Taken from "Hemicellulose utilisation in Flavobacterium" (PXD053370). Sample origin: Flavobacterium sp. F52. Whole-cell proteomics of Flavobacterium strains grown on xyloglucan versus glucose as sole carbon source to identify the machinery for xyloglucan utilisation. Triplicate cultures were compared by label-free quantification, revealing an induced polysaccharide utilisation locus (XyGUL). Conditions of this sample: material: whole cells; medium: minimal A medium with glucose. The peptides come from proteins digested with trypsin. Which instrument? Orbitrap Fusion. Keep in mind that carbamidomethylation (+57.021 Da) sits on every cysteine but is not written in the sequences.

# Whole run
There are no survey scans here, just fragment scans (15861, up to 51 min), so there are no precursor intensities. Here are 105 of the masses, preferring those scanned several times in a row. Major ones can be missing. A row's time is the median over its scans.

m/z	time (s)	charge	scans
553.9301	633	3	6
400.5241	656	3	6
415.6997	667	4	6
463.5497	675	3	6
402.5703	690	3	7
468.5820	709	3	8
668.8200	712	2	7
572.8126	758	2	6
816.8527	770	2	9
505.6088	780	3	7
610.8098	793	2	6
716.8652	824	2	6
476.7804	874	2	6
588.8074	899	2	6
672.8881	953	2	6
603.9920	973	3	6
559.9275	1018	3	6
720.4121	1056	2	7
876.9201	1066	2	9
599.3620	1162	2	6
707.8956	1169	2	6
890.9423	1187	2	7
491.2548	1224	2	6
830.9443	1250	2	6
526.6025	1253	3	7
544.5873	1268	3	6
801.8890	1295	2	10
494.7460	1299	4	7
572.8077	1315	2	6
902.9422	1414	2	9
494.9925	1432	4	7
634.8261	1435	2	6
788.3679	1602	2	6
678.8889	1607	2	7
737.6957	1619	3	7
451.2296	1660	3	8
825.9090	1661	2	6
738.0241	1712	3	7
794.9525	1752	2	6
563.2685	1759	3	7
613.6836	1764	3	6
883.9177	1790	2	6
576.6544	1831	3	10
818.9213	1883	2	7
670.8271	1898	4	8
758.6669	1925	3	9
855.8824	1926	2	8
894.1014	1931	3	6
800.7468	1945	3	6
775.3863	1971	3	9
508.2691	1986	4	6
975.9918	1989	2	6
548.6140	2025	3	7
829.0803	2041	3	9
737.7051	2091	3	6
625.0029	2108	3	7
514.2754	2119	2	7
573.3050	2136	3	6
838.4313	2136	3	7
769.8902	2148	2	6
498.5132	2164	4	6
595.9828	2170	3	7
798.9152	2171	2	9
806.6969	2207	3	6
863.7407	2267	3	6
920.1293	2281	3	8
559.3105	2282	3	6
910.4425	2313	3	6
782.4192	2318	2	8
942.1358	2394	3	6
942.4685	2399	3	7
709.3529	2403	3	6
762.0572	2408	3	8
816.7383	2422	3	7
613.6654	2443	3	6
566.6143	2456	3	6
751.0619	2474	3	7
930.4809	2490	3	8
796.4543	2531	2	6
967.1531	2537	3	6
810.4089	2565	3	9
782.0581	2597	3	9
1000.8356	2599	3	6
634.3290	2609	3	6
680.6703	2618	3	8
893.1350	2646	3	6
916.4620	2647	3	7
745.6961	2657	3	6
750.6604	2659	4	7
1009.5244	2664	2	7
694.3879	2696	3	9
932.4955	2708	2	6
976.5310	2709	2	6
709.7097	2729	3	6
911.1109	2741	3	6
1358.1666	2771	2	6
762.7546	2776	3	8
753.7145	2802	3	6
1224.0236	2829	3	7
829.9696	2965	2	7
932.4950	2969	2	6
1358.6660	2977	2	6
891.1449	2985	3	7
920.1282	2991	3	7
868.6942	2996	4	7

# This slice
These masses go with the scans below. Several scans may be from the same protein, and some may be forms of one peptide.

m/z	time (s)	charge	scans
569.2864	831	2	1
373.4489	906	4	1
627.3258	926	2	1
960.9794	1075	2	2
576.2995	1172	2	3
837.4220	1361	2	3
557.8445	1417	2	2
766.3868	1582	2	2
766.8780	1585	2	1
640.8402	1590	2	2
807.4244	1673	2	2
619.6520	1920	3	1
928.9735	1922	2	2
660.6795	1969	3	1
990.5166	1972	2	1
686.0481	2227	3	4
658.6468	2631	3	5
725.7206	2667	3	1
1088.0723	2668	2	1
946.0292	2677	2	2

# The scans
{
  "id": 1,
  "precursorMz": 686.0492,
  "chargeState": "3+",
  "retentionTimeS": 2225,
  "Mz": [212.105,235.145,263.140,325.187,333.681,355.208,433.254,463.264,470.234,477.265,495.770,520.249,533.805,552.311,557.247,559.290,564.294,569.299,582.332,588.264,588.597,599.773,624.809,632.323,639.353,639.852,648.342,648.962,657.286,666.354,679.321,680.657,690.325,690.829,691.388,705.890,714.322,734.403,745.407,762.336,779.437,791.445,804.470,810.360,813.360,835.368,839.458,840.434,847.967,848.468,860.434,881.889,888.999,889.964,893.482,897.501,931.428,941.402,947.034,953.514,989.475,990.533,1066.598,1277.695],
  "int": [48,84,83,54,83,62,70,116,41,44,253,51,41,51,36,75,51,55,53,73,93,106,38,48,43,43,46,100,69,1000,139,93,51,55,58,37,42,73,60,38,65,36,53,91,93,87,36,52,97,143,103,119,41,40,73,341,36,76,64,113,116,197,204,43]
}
Fragment matches: a2 = 235.145, b2 = 263.140, internal LPN = 325.187, y6 2+ = 333.681, y3 = 355.208, y4 = 470.234, b9 2+ = 477.265, y9 2+ = 495.770, internal PVDHA = 520.249, b10 2+ = 533.805, y10 2+ = 552.311, y5 = 569.299, b11 2+ = 582.332, b12 2+ = 639.353, b12 2+ iso1 = 639.852, y6-H2O = 648.342, y6 = 666.354, y13 2+ = 705.890, y14 2+ = 734.403, y7 = 779.437, y16-NH3 2+ = 839.458, b8 = 840.434, y16 2+ = 847.967, y16 2+ iso1 = 848.468, y8 = 893.482, y17 2+ = 897.501, y18 2+ = 947.034, b9 = 953.514, y9 = 990.533, b10 = 1066.598, b12 = 1277.695
Rank 1: YVVNLGHGILPNIPVDHAK (0.99)

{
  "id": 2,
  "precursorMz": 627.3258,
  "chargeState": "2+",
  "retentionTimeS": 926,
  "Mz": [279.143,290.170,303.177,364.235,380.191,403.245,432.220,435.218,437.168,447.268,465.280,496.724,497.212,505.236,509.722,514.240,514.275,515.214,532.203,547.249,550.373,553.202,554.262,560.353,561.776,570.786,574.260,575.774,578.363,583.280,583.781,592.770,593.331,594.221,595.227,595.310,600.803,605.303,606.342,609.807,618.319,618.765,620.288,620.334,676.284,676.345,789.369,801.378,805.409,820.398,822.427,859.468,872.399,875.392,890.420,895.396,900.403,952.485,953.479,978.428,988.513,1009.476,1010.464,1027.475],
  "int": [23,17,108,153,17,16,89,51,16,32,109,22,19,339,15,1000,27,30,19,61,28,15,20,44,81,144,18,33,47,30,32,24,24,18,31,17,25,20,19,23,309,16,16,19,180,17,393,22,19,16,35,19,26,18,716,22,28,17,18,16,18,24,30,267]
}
Fragment matches: y2 = 303.177, b3 = 364.235, y3 = 432.220, b4-H2O = 447.268, b4 = 465.280, y8-H2O 2+ = 505.236, y8 2+ = 514.240, y4 = 547.249, b5-H2O = 560.353, y9-H2O 2+ = 561.776, y9 2+ = 570.786, b5 = 578.363, prec-H2O 2+ = 618.319, y5 = 676.284, y6 = 789.369, b7 = 822.427, y7-H2O = 872.399, y7 = 890.420, y8-H2O = 1009.476, y8-NH3 = 1010.464, y8 = 1027.475
Rank 1: IIHTLEDEQR (0.99)

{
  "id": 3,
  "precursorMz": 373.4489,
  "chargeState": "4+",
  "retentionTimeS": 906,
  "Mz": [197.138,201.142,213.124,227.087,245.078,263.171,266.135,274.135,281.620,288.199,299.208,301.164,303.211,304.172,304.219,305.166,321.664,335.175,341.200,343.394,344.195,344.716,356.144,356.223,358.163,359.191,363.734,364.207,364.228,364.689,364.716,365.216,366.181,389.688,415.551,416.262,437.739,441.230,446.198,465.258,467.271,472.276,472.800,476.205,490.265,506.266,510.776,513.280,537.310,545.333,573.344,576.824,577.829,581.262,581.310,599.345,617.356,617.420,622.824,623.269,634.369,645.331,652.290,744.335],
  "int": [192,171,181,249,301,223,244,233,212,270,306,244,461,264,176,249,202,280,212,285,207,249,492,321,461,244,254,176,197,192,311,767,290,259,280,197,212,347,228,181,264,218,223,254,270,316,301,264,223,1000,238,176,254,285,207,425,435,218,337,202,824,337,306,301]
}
Fragment matches: y2 = 303.211, b3 = 358.163, b6 2+ = 364.689, y7-NH3 2+ = 437.739, y8 2+ = 510.776, y4 = 537.310, y10-H2O 2+ = 622.824, y5 = 634.369
Rank 1: IDELEKEPAYKR (0.98)

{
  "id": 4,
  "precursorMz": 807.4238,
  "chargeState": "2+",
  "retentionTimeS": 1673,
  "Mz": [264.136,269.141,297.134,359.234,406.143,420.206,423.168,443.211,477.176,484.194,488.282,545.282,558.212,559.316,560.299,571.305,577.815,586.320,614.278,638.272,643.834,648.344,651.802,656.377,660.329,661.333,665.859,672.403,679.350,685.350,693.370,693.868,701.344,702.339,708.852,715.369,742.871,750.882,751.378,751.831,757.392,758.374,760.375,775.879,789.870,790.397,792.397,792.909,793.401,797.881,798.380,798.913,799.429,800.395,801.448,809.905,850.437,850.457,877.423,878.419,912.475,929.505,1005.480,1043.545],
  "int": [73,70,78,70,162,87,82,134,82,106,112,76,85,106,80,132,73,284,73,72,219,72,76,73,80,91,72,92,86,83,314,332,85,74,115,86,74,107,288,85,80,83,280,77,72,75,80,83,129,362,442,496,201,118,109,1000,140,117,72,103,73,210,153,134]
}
Fragment matches: y3 = 359.234, b4 = 443.211, y4 = 488.282, y5 = 559.316, b5 = 571.305, y10-NH3 2+ = 577.815, y10 2+ = 586.320, y11 2+ = 643.834, y6 = 672.403, b6 = 685.350, y12 2+ = 693.370, y12 2+ iso1 = 693.868, y13 2+ = 750.882, prec-NH3 2+ = 798.913, y7 = 801.448, y8-NH3 = 912.475, y8 = 929.505, y9 = 1043.545
Rank 1: IDVDKNQELAEALR (0.99)

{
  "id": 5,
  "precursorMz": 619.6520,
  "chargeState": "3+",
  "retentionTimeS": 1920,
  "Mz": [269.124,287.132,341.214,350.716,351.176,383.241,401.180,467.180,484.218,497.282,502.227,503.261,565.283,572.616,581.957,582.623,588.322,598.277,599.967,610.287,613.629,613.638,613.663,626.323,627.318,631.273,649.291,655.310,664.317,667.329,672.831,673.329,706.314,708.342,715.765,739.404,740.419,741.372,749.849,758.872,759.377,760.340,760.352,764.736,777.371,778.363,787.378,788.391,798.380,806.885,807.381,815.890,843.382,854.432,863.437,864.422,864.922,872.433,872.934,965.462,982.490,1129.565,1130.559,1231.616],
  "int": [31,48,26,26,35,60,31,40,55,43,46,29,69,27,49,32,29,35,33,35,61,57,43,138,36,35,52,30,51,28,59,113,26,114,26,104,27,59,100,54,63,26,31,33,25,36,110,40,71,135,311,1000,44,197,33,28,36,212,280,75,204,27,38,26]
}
Fragment matches: internal TAN-H2O = 269.124, internal TAN = 287.132, b4 = 341.214, internal NHV = 351.176, y3 = 383.241, y4 = 497.282, y9 2+ = 565.283, y16 3+ = 581.957, y11-NH3 2+ = 664.317, y11 2+ = 672.831, y12 2+ = 708.342, y13 2+ = 758.872, y13 2+ iso1 = 759.377, y14-H2O 2+ = 778.363, y14 2+ = 787.378, y15-H2O 2+ = 806.885, y15-NH3 2+ = 807.381, y15 2+ = 815.890, y16-H2O 2+ = 863.437, y16 2+ = 872.433, y16 2+ iso1 = 872.934, y8-NH3 = 965.462, y8 = 982.490, y9 = 1129.565
Rank 1: IIGGTANTFEDIQNHVK (0.99)

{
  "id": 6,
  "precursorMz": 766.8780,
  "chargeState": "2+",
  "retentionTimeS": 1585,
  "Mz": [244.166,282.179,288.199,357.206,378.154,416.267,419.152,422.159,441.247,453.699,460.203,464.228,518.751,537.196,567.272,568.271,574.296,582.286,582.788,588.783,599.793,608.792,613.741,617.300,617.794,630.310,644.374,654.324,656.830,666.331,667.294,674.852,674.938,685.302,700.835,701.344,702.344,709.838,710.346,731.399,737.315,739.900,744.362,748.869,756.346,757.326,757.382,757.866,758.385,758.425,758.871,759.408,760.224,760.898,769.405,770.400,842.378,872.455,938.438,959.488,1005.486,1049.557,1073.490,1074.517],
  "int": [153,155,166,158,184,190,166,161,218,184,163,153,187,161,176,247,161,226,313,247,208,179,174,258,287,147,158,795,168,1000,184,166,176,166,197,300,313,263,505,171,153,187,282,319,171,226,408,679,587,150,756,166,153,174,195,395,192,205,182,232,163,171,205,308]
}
Fragment matches: none
Rank 1: no reliable match

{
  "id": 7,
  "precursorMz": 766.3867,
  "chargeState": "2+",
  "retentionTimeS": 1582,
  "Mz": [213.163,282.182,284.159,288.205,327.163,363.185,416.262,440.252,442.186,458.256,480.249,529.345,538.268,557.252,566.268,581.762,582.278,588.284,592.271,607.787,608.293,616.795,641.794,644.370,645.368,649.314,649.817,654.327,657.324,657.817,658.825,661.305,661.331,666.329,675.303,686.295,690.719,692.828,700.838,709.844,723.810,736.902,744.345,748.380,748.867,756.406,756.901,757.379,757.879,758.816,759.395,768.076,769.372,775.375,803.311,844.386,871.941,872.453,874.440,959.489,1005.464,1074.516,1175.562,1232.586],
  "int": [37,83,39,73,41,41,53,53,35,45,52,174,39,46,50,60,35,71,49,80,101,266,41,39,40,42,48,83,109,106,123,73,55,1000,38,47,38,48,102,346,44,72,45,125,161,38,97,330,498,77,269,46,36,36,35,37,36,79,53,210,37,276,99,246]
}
Fragment matches: b3-H2O = 282.182, y2 = 288.205, y3 = 416.262, b5-H2O = 440.252, b5 = 458.256, y8 2+ = 480.249, y4 = 529.345, y10 2+ = 588.284, y11-H2O 2+ = 607.787, y11-H2O 2+ iso1 = 608.293, y11 2+ = 616.795, y5 = 644.370, y12-H2O 2+ = 657.324, y12-NH3 2+ = 657.817, y12 2+ = 666.329, y13-H2O 2+ = 700.838, y13 2+ = 709.844, prec-H2O 2+ = 757.379, prec-NH3 2+ = 757.879, y7 = 872.453, y8 = 959.489, y9 = 1074.516, y10 = 1175.562, y11 = 1232.586
Rank 1: ISVGTDSNNDLQLR (0.99)

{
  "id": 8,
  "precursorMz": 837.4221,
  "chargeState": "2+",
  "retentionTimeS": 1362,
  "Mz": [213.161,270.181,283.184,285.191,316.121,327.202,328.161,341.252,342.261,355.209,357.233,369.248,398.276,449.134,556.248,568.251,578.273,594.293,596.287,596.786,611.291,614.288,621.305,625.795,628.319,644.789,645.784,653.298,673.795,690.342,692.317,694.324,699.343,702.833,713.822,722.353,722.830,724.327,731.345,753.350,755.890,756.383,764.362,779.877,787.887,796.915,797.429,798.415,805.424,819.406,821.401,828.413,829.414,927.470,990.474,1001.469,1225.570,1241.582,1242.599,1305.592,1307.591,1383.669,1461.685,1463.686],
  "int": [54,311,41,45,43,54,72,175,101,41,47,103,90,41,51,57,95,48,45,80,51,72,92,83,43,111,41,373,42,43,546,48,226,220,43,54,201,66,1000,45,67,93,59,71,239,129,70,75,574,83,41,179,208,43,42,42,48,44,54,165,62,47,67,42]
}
Fragment matches: b2 = 213.161, b3 = 270.181, internal GGSN = 316.121, internal IGVG = 327.202, a4 = 341.252, b4 = 369.248, y4 = 578.273, y11 2+ = 596.287, y13-CH4SO 2+ = 621.305, y5-CH4SO = 628.319, y13-NH3 2+ = 644.789, y13 2+ = 653.298, y5 = 692.317, y14-NH3 2+ = 694.324, y15-CH4SO 2+ = 699.343, y14 2+ = 702.833, y15-H2O 2+ = 722.353, y15-NH3 2+ = 722.830, y15 2+ = 731.345, y16-CH4SO 2+ = 755.890, b16 2+ = 764.362, y16 2+ = 787.887, b10 = 798.415, prec-CH4SO 2+ = 805.424, prec-H2O 2+ = 828.413, y8 = 990.474, y13 = 1305.592, y15 = 1461.685
Rank 1: VIGVGGGGSNAINHM[Oxidation]FK (0.85); alternatively VIGVGGGGSNAINHMYK (0.15)
More than one sequence is compatible with the scan.

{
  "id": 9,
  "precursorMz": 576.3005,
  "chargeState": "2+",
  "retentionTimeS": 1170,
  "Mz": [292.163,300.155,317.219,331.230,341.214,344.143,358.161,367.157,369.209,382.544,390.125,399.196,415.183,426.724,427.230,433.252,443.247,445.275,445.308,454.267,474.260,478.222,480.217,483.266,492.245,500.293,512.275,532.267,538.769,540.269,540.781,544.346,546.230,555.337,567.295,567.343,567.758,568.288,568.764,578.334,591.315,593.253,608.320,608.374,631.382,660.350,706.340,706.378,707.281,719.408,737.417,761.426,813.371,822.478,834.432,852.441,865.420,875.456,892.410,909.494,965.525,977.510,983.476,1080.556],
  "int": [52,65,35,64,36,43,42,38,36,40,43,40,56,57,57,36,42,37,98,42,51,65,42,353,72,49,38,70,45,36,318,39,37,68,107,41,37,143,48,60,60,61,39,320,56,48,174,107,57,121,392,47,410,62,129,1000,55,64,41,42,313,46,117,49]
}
Fragment matches: internal YK = 292.163, b3 = 300.155, y3 = 317.219, internal DLD = 344.143, internal LDE = 358.161, y6 2+ = 369.209, b4 = 415.183, y7 2+ = 426.724, y7 2+ iso1 = 427.230, y4 = 445.308, y8-H2O 2+ = 474.260, y8 2+ = 483.266, y9-NH3 2+ = 532.267, y9 2+ = 540.781, prec-H2O 2+ = 567.295, y5 = 608.374, b6 = 707.281, y6-H2O = 719.408, y6 = 737.417, y7-H2O = 834.432, y7 = 852.441, b8 = 892.410, y8 = 965.525, y9 = 1080.556
Rank 1: ADLDEYKGLK (0.99)

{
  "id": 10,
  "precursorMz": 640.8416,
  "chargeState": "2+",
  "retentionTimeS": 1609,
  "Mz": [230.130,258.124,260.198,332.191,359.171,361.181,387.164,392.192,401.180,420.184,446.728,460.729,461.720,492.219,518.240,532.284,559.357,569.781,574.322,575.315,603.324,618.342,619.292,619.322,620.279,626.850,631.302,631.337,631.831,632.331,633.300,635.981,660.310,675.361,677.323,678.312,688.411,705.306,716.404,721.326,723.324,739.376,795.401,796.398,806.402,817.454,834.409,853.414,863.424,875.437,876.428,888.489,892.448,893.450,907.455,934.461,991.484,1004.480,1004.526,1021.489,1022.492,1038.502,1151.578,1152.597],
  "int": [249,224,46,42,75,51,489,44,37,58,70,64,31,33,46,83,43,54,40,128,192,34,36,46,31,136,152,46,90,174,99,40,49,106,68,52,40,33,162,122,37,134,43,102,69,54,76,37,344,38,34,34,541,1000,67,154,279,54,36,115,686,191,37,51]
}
Fragment matches: none
Rank 1: none found
A peptide near this m/z would explain some peaks: SGFGAGMTELGQK [z=2] - y3 = 332.191, y5 = 574.322, y8 = 863.424, y9 = 934.461, y10 = 991.484

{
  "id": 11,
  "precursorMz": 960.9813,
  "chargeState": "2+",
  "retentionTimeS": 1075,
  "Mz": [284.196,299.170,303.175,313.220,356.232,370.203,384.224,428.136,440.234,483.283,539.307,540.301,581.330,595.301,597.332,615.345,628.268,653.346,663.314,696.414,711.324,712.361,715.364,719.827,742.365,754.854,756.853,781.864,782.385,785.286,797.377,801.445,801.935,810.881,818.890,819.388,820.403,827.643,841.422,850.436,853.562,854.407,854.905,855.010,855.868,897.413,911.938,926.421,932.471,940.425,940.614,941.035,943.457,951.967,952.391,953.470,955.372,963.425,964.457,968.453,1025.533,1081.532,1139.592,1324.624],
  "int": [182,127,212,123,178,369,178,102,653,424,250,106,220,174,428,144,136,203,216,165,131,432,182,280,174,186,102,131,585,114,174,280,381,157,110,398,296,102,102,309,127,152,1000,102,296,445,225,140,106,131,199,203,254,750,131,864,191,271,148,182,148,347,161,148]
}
Fragment matches: b3 = 284.196, y3 = 303.175, y4 = 440.234, b6 = 483.283, y5 = 539.307, b7 = 597.332, y6 = 653.346, y14 2+ = 754.854, y15-NH3 2+ = 781.864, y7 = 782.385, y16 2+ = 818.890, y16 2+ iso1 = 819.388, y17 2+ = 854.407, y17 2+ iso1 = 854.905, y8 = 897.413, prec-NH3 2+ = 951.967, y9 = 968.453, y10 = 1081.532
Rank 1: VIAGAANNQLADENVHGAR isolated at M+1 (0.90)

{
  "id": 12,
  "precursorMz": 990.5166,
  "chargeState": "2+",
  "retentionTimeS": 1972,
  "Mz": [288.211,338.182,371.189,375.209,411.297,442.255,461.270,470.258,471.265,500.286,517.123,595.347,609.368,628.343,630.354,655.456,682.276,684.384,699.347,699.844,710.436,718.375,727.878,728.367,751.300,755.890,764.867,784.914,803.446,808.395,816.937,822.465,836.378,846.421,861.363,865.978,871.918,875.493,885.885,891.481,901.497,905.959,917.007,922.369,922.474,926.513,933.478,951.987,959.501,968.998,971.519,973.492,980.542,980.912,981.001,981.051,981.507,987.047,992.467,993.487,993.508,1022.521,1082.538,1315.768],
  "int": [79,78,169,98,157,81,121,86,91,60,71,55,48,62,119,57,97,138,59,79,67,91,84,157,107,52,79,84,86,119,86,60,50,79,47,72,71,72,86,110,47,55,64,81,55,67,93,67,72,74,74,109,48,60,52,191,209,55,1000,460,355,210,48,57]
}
Fragment matches: b4 = 371.189, b5 = 470.258, y5 = 630.354, b7 = 684.384, y11 2+ = 699.347, y11 2+ iso1 = 699.844, y12 2+ = 755.890, prec-H2O 2+ = 981.507, y8 = 1022.521
Rank 1: GIAEVITHHYTQNIDLR (0.90)

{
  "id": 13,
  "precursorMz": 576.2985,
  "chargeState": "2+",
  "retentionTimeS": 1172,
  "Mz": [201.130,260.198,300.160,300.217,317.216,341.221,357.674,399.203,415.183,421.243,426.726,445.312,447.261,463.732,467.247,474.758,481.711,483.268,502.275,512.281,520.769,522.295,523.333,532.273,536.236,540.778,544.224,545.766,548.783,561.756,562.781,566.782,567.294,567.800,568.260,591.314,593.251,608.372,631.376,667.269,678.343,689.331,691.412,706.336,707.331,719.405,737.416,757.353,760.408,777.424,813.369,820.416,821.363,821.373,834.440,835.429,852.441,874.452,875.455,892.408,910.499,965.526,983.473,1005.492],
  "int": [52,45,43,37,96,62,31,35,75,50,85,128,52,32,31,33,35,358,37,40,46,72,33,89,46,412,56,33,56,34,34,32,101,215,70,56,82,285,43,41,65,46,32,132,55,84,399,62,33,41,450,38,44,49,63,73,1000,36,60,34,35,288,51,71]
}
Same precursor as scan 9 and at about the same time. Recurring here: that scan's y4, y5, y6, y7, y7 2+, y8, y8 2+ and y9 2+.
Fragment matches: y2 = 260.198, b3 = 300.160, y3 = 317.216, b4 = 415.183, y7 2+ = 426.726, y4 = 445.312, y8-NH3 2+ = 474.758, y8 2+ = 483.268, y9-NH3 2+ = 532.273, internal DEYK = 536.236, y9 2+ = 540.778, b5 = 544.224, prec-H2O 2+ = 567.294, y5 = 608.372, y6-H2O = 719.405, y6 = 737.416, y7-H2O = 834.440, y7-NH3 = 835.429, y7 = 852.441, b8 = 892.408, y8 = 965.526, b9 = 1005.492
Rank 1: ADLDEYKGLK (0.99)

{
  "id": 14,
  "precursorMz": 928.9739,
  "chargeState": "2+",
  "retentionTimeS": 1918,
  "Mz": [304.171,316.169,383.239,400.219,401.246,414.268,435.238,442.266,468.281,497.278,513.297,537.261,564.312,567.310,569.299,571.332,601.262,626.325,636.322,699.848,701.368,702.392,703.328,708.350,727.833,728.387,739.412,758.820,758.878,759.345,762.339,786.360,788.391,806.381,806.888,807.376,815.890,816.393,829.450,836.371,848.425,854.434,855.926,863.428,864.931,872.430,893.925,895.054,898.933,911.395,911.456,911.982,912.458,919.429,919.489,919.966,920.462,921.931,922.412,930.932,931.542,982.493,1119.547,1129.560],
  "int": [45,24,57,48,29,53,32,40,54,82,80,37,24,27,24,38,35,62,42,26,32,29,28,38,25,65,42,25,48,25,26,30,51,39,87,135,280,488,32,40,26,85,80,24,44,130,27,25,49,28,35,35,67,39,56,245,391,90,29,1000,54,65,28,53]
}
Same neutral mass as scan 5, in a different charge state and at about the same time. Shared peaks include scan 5's y3, y4, y8, y9, y12 2+, y13 2+, y15 2+ and y16 2+.
Fragment matches: y3 = 383.239, a5 = 414.268, b5 = 442.266, y4 = 497.278, b6 = 513.297, y12-NH3 2+ = 699.848, y12 2+ = 708.350, b8 = 728.387, y13 2+ = 758.878, b15 2+ = 806.381, y15-H2O 2+ = 806.888, y15-NH3 2+ = 807.376, y15 2+ = 815.890, y15 2+ iso1 = 816.393, b16 2+ = 855.926, y16-H2O 2+ = 863.428, y16 2+ = 872.430, prec-H2O 2+ = 919.966, prec-NH3 2+ = 920.462, y8 = 982.493, b11 = 1119.547, y9 = 1129.560
Rank 1: IIGGTANTFEDIQNHVK (0.99)

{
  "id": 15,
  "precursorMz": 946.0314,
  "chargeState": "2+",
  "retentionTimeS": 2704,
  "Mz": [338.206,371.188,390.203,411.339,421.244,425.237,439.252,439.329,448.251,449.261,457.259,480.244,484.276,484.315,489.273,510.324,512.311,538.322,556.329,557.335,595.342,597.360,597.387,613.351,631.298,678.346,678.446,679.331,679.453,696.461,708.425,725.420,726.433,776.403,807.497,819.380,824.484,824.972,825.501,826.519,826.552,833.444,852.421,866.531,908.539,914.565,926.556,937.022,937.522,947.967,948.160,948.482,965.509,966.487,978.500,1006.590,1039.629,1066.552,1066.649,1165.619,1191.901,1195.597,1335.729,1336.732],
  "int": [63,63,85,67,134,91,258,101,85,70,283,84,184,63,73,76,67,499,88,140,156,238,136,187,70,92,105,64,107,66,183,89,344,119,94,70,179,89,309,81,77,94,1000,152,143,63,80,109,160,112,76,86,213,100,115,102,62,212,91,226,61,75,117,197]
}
Fragment matches: b3-H2O = 338.206, b4-H2O = 439.252, b4 = 457.259, y4 = 480.244, b5-H2O = 538.322, b5 = 556.329, b6-H2O = 595.342, b6 = 613.351, b7-H2O = 708.425, b7 = 726.433, b8-H2O = 807.497, y15 2+ = 824.972, b8 = 825.501, y7 = 852.421, b9-H2O = 908.539, b9 = 926.556, prec-H2O 2+ = 937.022, prec-NH3 2+ = 937.522, y8-NH3 = 948.482, y8 = 965.509, b10 = 1039.629, y9 = 1066.552, y10 = 1165.619, y12 = 1335.729
Rank 1: EILTVGIVTIPFQFEGK (0.99)

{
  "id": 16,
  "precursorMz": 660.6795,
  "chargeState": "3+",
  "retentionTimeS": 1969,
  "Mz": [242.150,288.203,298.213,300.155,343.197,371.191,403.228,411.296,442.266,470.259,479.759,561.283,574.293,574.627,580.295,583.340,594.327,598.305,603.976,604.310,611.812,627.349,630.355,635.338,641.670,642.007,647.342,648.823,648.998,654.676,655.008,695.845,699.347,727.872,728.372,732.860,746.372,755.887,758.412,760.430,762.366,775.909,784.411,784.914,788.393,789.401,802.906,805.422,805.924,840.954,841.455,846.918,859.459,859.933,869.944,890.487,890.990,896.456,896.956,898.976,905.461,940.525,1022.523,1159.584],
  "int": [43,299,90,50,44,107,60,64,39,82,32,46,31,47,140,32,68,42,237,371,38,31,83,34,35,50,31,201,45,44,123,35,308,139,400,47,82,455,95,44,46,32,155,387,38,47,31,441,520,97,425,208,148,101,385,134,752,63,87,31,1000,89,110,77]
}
The same neutral mass as scan 12, in a different charge state and at about the same time. Recurring here: scan 12's b4, b5, y5, y8, y11 2+ and y12 2+.
Fragment matches: b3 = 242.150, y2 = 288.203, internal AEV = 300.155, a4 = 343.197, b4 = 371.191, y3 = 403.228, a5 = 442.266, b5 = 470.259, b9 2+ = 479.759, b10 2+ = 561.283, y9 2+ = 580.295, b6 = 583.340, y15 3+ = 603.976, y15 3+ iso1 = 604.310, b11 2+ = 611.812, y5 = 630.355, y16 3+ = 641.670, y16 3+ iso1 = 642.007, y10 2+ = 648.823, prec-H2O 3+ = 654.676, prec-NH3 3+ = 655.008, y11 2+ = 699.347, b13 2+ = 732.860, y12 2+ = 755.887, y6 = 758.412, b14 2+ = 789.401, y13 2+ = 805.422, y13 2+ iso1 = 805.924, y7-H2O = 841.455, b15 2+ = 846.918, y7 = 859.459, y14 2+ = 869.944, y15-H2O 2+ = 896.456, y15-NH3 2+ = 896.956, y15 2+ = 905.461, y8 = 1022.523, y9 = 1159.584
Rank 1: GIAEVITHHYTQNIDLR (0.99)

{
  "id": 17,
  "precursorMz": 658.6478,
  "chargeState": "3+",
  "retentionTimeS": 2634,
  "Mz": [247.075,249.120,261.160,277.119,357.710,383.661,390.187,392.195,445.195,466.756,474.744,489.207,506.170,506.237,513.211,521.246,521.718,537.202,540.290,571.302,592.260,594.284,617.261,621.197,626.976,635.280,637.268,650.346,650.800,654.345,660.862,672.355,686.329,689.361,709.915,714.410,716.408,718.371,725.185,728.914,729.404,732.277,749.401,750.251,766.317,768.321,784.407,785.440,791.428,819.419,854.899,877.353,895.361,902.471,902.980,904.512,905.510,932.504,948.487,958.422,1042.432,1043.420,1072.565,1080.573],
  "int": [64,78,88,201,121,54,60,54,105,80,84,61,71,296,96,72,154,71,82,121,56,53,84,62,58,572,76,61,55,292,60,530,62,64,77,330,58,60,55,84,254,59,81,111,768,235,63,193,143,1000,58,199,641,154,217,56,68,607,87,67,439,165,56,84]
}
Fragment matches: internal TF = 249.120, internal FL = 261.160, internal FE = 277.119, y6 2+ = 383.661, y3 = 392.195, b8 2+ = 466.756, y4-NH3 = 489.207, internal MENM = 506.170, y4 = 506.237, y8-NH3 2+ = 513.211, y8 2+ = 521.718, internal FEME = 537.202, b9 2+ = 540.290, b5 = 571.302, y5-H2O = 617.261, y5 = 635.280, b6-H2O = 654.345, b6 = 672.355, y6 = 766.317, a7 = 791.428, b7 = 819.419, y7-H2O = 877.353, y7 = 895.361, a8 = 904.512, b8 = 932.504, y8 = 1042.432
Rank 1: KVDLDTFLFEMENMNK (0.99)

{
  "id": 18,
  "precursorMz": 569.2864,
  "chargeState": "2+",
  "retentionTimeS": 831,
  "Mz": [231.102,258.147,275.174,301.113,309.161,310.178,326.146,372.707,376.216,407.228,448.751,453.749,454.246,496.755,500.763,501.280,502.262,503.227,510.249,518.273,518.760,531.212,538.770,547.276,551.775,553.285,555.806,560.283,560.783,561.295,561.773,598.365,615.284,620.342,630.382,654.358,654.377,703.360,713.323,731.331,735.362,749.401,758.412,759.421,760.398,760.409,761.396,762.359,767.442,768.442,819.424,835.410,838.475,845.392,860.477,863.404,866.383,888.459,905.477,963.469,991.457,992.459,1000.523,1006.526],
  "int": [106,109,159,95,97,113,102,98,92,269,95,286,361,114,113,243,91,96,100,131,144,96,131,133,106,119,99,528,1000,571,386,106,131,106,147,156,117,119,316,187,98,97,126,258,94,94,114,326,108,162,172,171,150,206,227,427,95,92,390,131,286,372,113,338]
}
Fragment matches: y2-NH3 = 258.147, y2 = 275.174, y3 = 376.216, prec-H2O 2+ = 560.283, prec-NH3 2+ = 560.783, b5 = 615.284, y5 = 620.342, y6-H2O = 758.412, y6-NH3 = 759.421, b6 = 762.359, a7 = 835.410, b7-H2O = 845.392, b7 = 863.404, y7-NH3 = 888.459, y7 = 905.477, a8 = 963.469, b8 = 991.457, y8 = 1006.526
Rank 1: MTERPFTQK (0.99)

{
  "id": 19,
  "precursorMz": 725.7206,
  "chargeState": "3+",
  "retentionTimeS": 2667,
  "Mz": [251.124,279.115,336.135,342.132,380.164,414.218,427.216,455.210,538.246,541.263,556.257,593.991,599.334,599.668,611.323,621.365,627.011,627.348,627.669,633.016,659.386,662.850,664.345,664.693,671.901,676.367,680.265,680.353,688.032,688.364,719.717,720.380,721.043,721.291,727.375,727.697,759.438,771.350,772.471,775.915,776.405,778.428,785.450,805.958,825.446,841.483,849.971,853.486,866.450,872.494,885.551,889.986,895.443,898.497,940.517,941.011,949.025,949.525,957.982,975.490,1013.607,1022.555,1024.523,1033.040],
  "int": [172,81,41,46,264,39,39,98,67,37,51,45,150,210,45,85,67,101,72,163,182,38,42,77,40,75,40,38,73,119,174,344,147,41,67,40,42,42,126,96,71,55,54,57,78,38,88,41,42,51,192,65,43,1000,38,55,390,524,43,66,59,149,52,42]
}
Fragment matches: b2 = 279.115, b3 = 380.164, internal PEDI = 455.210, internal PEDIT = 556.257, y15 3+ = 599.334, y15 3+ iso1 = 599.668, y16 3+ = 633.016, y5 = 659.386, prec-H2O 3+ = 719.717, y6 = 772.471, y13 2+ = 785.450, y14 2+ = 849.971, y7 = 885.551, y15-NH3 2+ = 889.986, y15 2+ = 898.497, y16-NH3 2+ = 940.517, y16-NH3 2+ iso1 = 941.011, y16 2+ = 949.025, y16 2+ iso1 = 949.525, y8 = 1013.607, y17 2+ = 1022.555
Rank 1: MFTPEDITNLQLIYHLVK (0.99)

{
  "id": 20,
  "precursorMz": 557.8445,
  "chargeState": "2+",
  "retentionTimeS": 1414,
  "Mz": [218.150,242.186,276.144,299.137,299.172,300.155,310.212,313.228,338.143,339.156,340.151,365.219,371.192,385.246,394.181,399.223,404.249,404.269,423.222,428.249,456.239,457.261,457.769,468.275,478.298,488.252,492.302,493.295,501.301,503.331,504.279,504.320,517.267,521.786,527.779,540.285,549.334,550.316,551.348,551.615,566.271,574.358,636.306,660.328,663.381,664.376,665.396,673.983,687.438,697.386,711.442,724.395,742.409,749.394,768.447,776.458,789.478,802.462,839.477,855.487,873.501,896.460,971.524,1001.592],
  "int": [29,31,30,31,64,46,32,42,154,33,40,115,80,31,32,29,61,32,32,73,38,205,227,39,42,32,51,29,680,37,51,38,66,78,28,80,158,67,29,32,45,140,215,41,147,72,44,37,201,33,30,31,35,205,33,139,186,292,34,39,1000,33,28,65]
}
Fragment matches: b2 = 242.186, internal ADL = 300.155, b3 = 313.228, internal ADLA = 371.192, internal DLAV = 399.223, y4 = 404.249, b4 = 428.249, y10-H2O 2+ = 492.302, y10 2+ = 501.301, prec-NH3 2+ = 549.334, y6 = 574.358, y7 = 687.438, b7 = 711.442, b8 = 768.447, y8 = 802.462, b9 = 855.487, y9 = 873.501, y10 = 1001.592
Rank 1: IKADLAVGSLK (0.99)

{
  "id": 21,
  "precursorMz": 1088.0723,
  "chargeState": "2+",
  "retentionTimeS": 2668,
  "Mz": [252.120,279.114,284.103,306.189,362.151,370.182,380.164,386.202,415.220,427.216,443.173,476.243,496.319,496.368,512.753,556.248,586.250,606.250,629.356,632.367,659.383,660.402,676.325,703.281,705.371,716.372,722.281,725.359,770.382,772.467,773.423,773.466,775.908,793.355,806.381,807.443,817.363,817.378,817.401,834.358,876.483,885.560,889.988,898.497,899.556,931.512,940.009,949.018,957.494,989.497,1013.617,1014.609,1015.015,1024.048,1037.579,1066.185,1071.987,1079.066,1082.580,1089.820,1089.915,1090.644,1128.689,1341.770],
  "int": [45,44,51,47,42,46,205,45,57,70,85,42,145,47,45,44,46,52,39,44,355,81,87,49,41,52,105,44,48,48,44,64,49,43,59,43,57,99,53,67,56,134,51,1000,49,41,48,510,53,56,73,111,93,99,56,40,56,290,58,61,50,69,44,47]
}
The same neutral mass as scan 19, at another charge and at about the same time. Shared peaks include that scan's b2, b3, y5, y6, y7, y8, y15 2+ and y16 2+.
Fragment matches: b2 = 279.114, b3-H2O = 362.151, b3 = 380.164, internal TPED = 443.173, y4 = 496.319, b5 = 606.250, y5 = 659.383, b6-H2O = 703.281, y6 = 772.467, b7 = 834.358, y7 = 885.560, y15-NH3 2+ = 889.988, y15 2+ = 898.497, y16-H2O 2+ = 940.009, y16 2+ = 949.018, y8 = 1013.617, b17 2+ = 1015.015, prec-H2O 2+ = 1079.066, y11 = 1341.770
Rank 1: MFTPEDITNLQLIYHLVK (0.99)

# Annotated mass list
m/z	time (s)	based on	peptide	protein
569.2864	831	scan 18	MTERPFTQK	Gliding motility protein SprA N-terminal domain-containing protein (A0AAC9CXW1)
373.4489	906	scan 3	IDELEKEPAYKR	ftsZ
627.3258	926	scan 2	IIHTLEDEQR	ftsZ
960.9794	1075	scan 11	VIAGAANNQLADENVHGAR isolated at M+1	Leucine dehydrogenase (A0A444VXV8)
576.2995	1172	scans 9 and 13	ADLDEYKGLK	a variant or close relative of DUF3108 domain containing protein (A0A444W0M7)
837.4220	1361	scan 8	VIGVGGGGSNAINHM[Oxidation]FK	ftsZ
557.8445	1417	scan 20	IKADLAVGSLK	DUF3108 domain containing protein (A0A444W0M7)
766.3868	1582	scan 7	ISVGTDSNNDLQLR	ftsZ
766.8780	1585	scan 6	unlabelled	-
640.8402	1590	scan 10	unlabelled	-
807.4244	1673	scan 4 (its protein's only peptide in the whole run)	IDVDKNQELAEALR	Thiol reductase thioredoxin (A0A246G8N9) (rests on one peptide)
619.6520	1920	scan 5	IIGGTANTFEDIQNHVK	-
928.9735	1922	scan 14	IIGGTANTFEDIQNHVK	-
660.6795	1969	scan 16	GIAEVITHHYTQNIDLR	ftsZ
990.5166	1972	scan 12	GIAEVITHHYTQNIDLR	ftsZ
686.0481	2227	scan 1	YVVNLGHGILPNIPVDHAK	-
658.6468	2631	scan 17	KVDLDTFLFEMENMNK	-
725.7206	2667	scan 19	MFTPEDITNLQLIYHLVK	Transcriptional regulator (A0A444W109)
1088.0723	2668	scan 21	MFTPEDITNLQLIYHLVK	Transcriptional regulator (A0A444W109)
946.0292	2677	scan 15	EILTVGIVTIPFQFEGK	ftsZ

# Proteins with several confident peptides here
- Scans 2, 3, 7, 8, 12, 15 and 16: 6 peptides of Cell division protein FtsZ (ftsZ, A0A444W1P9, Flavobacterium anhuiense). These scans cover residues 24-40, 134-150, 204-220, 341-350, 606-617 and 634-647 of its 658 residues.
- Scans 9, 13 and 20: 2 peptides of DUF3108 domain containing protein (NU08_1717, A0A444W0M7, Flavobacterium anhuiense) or of its close relatives.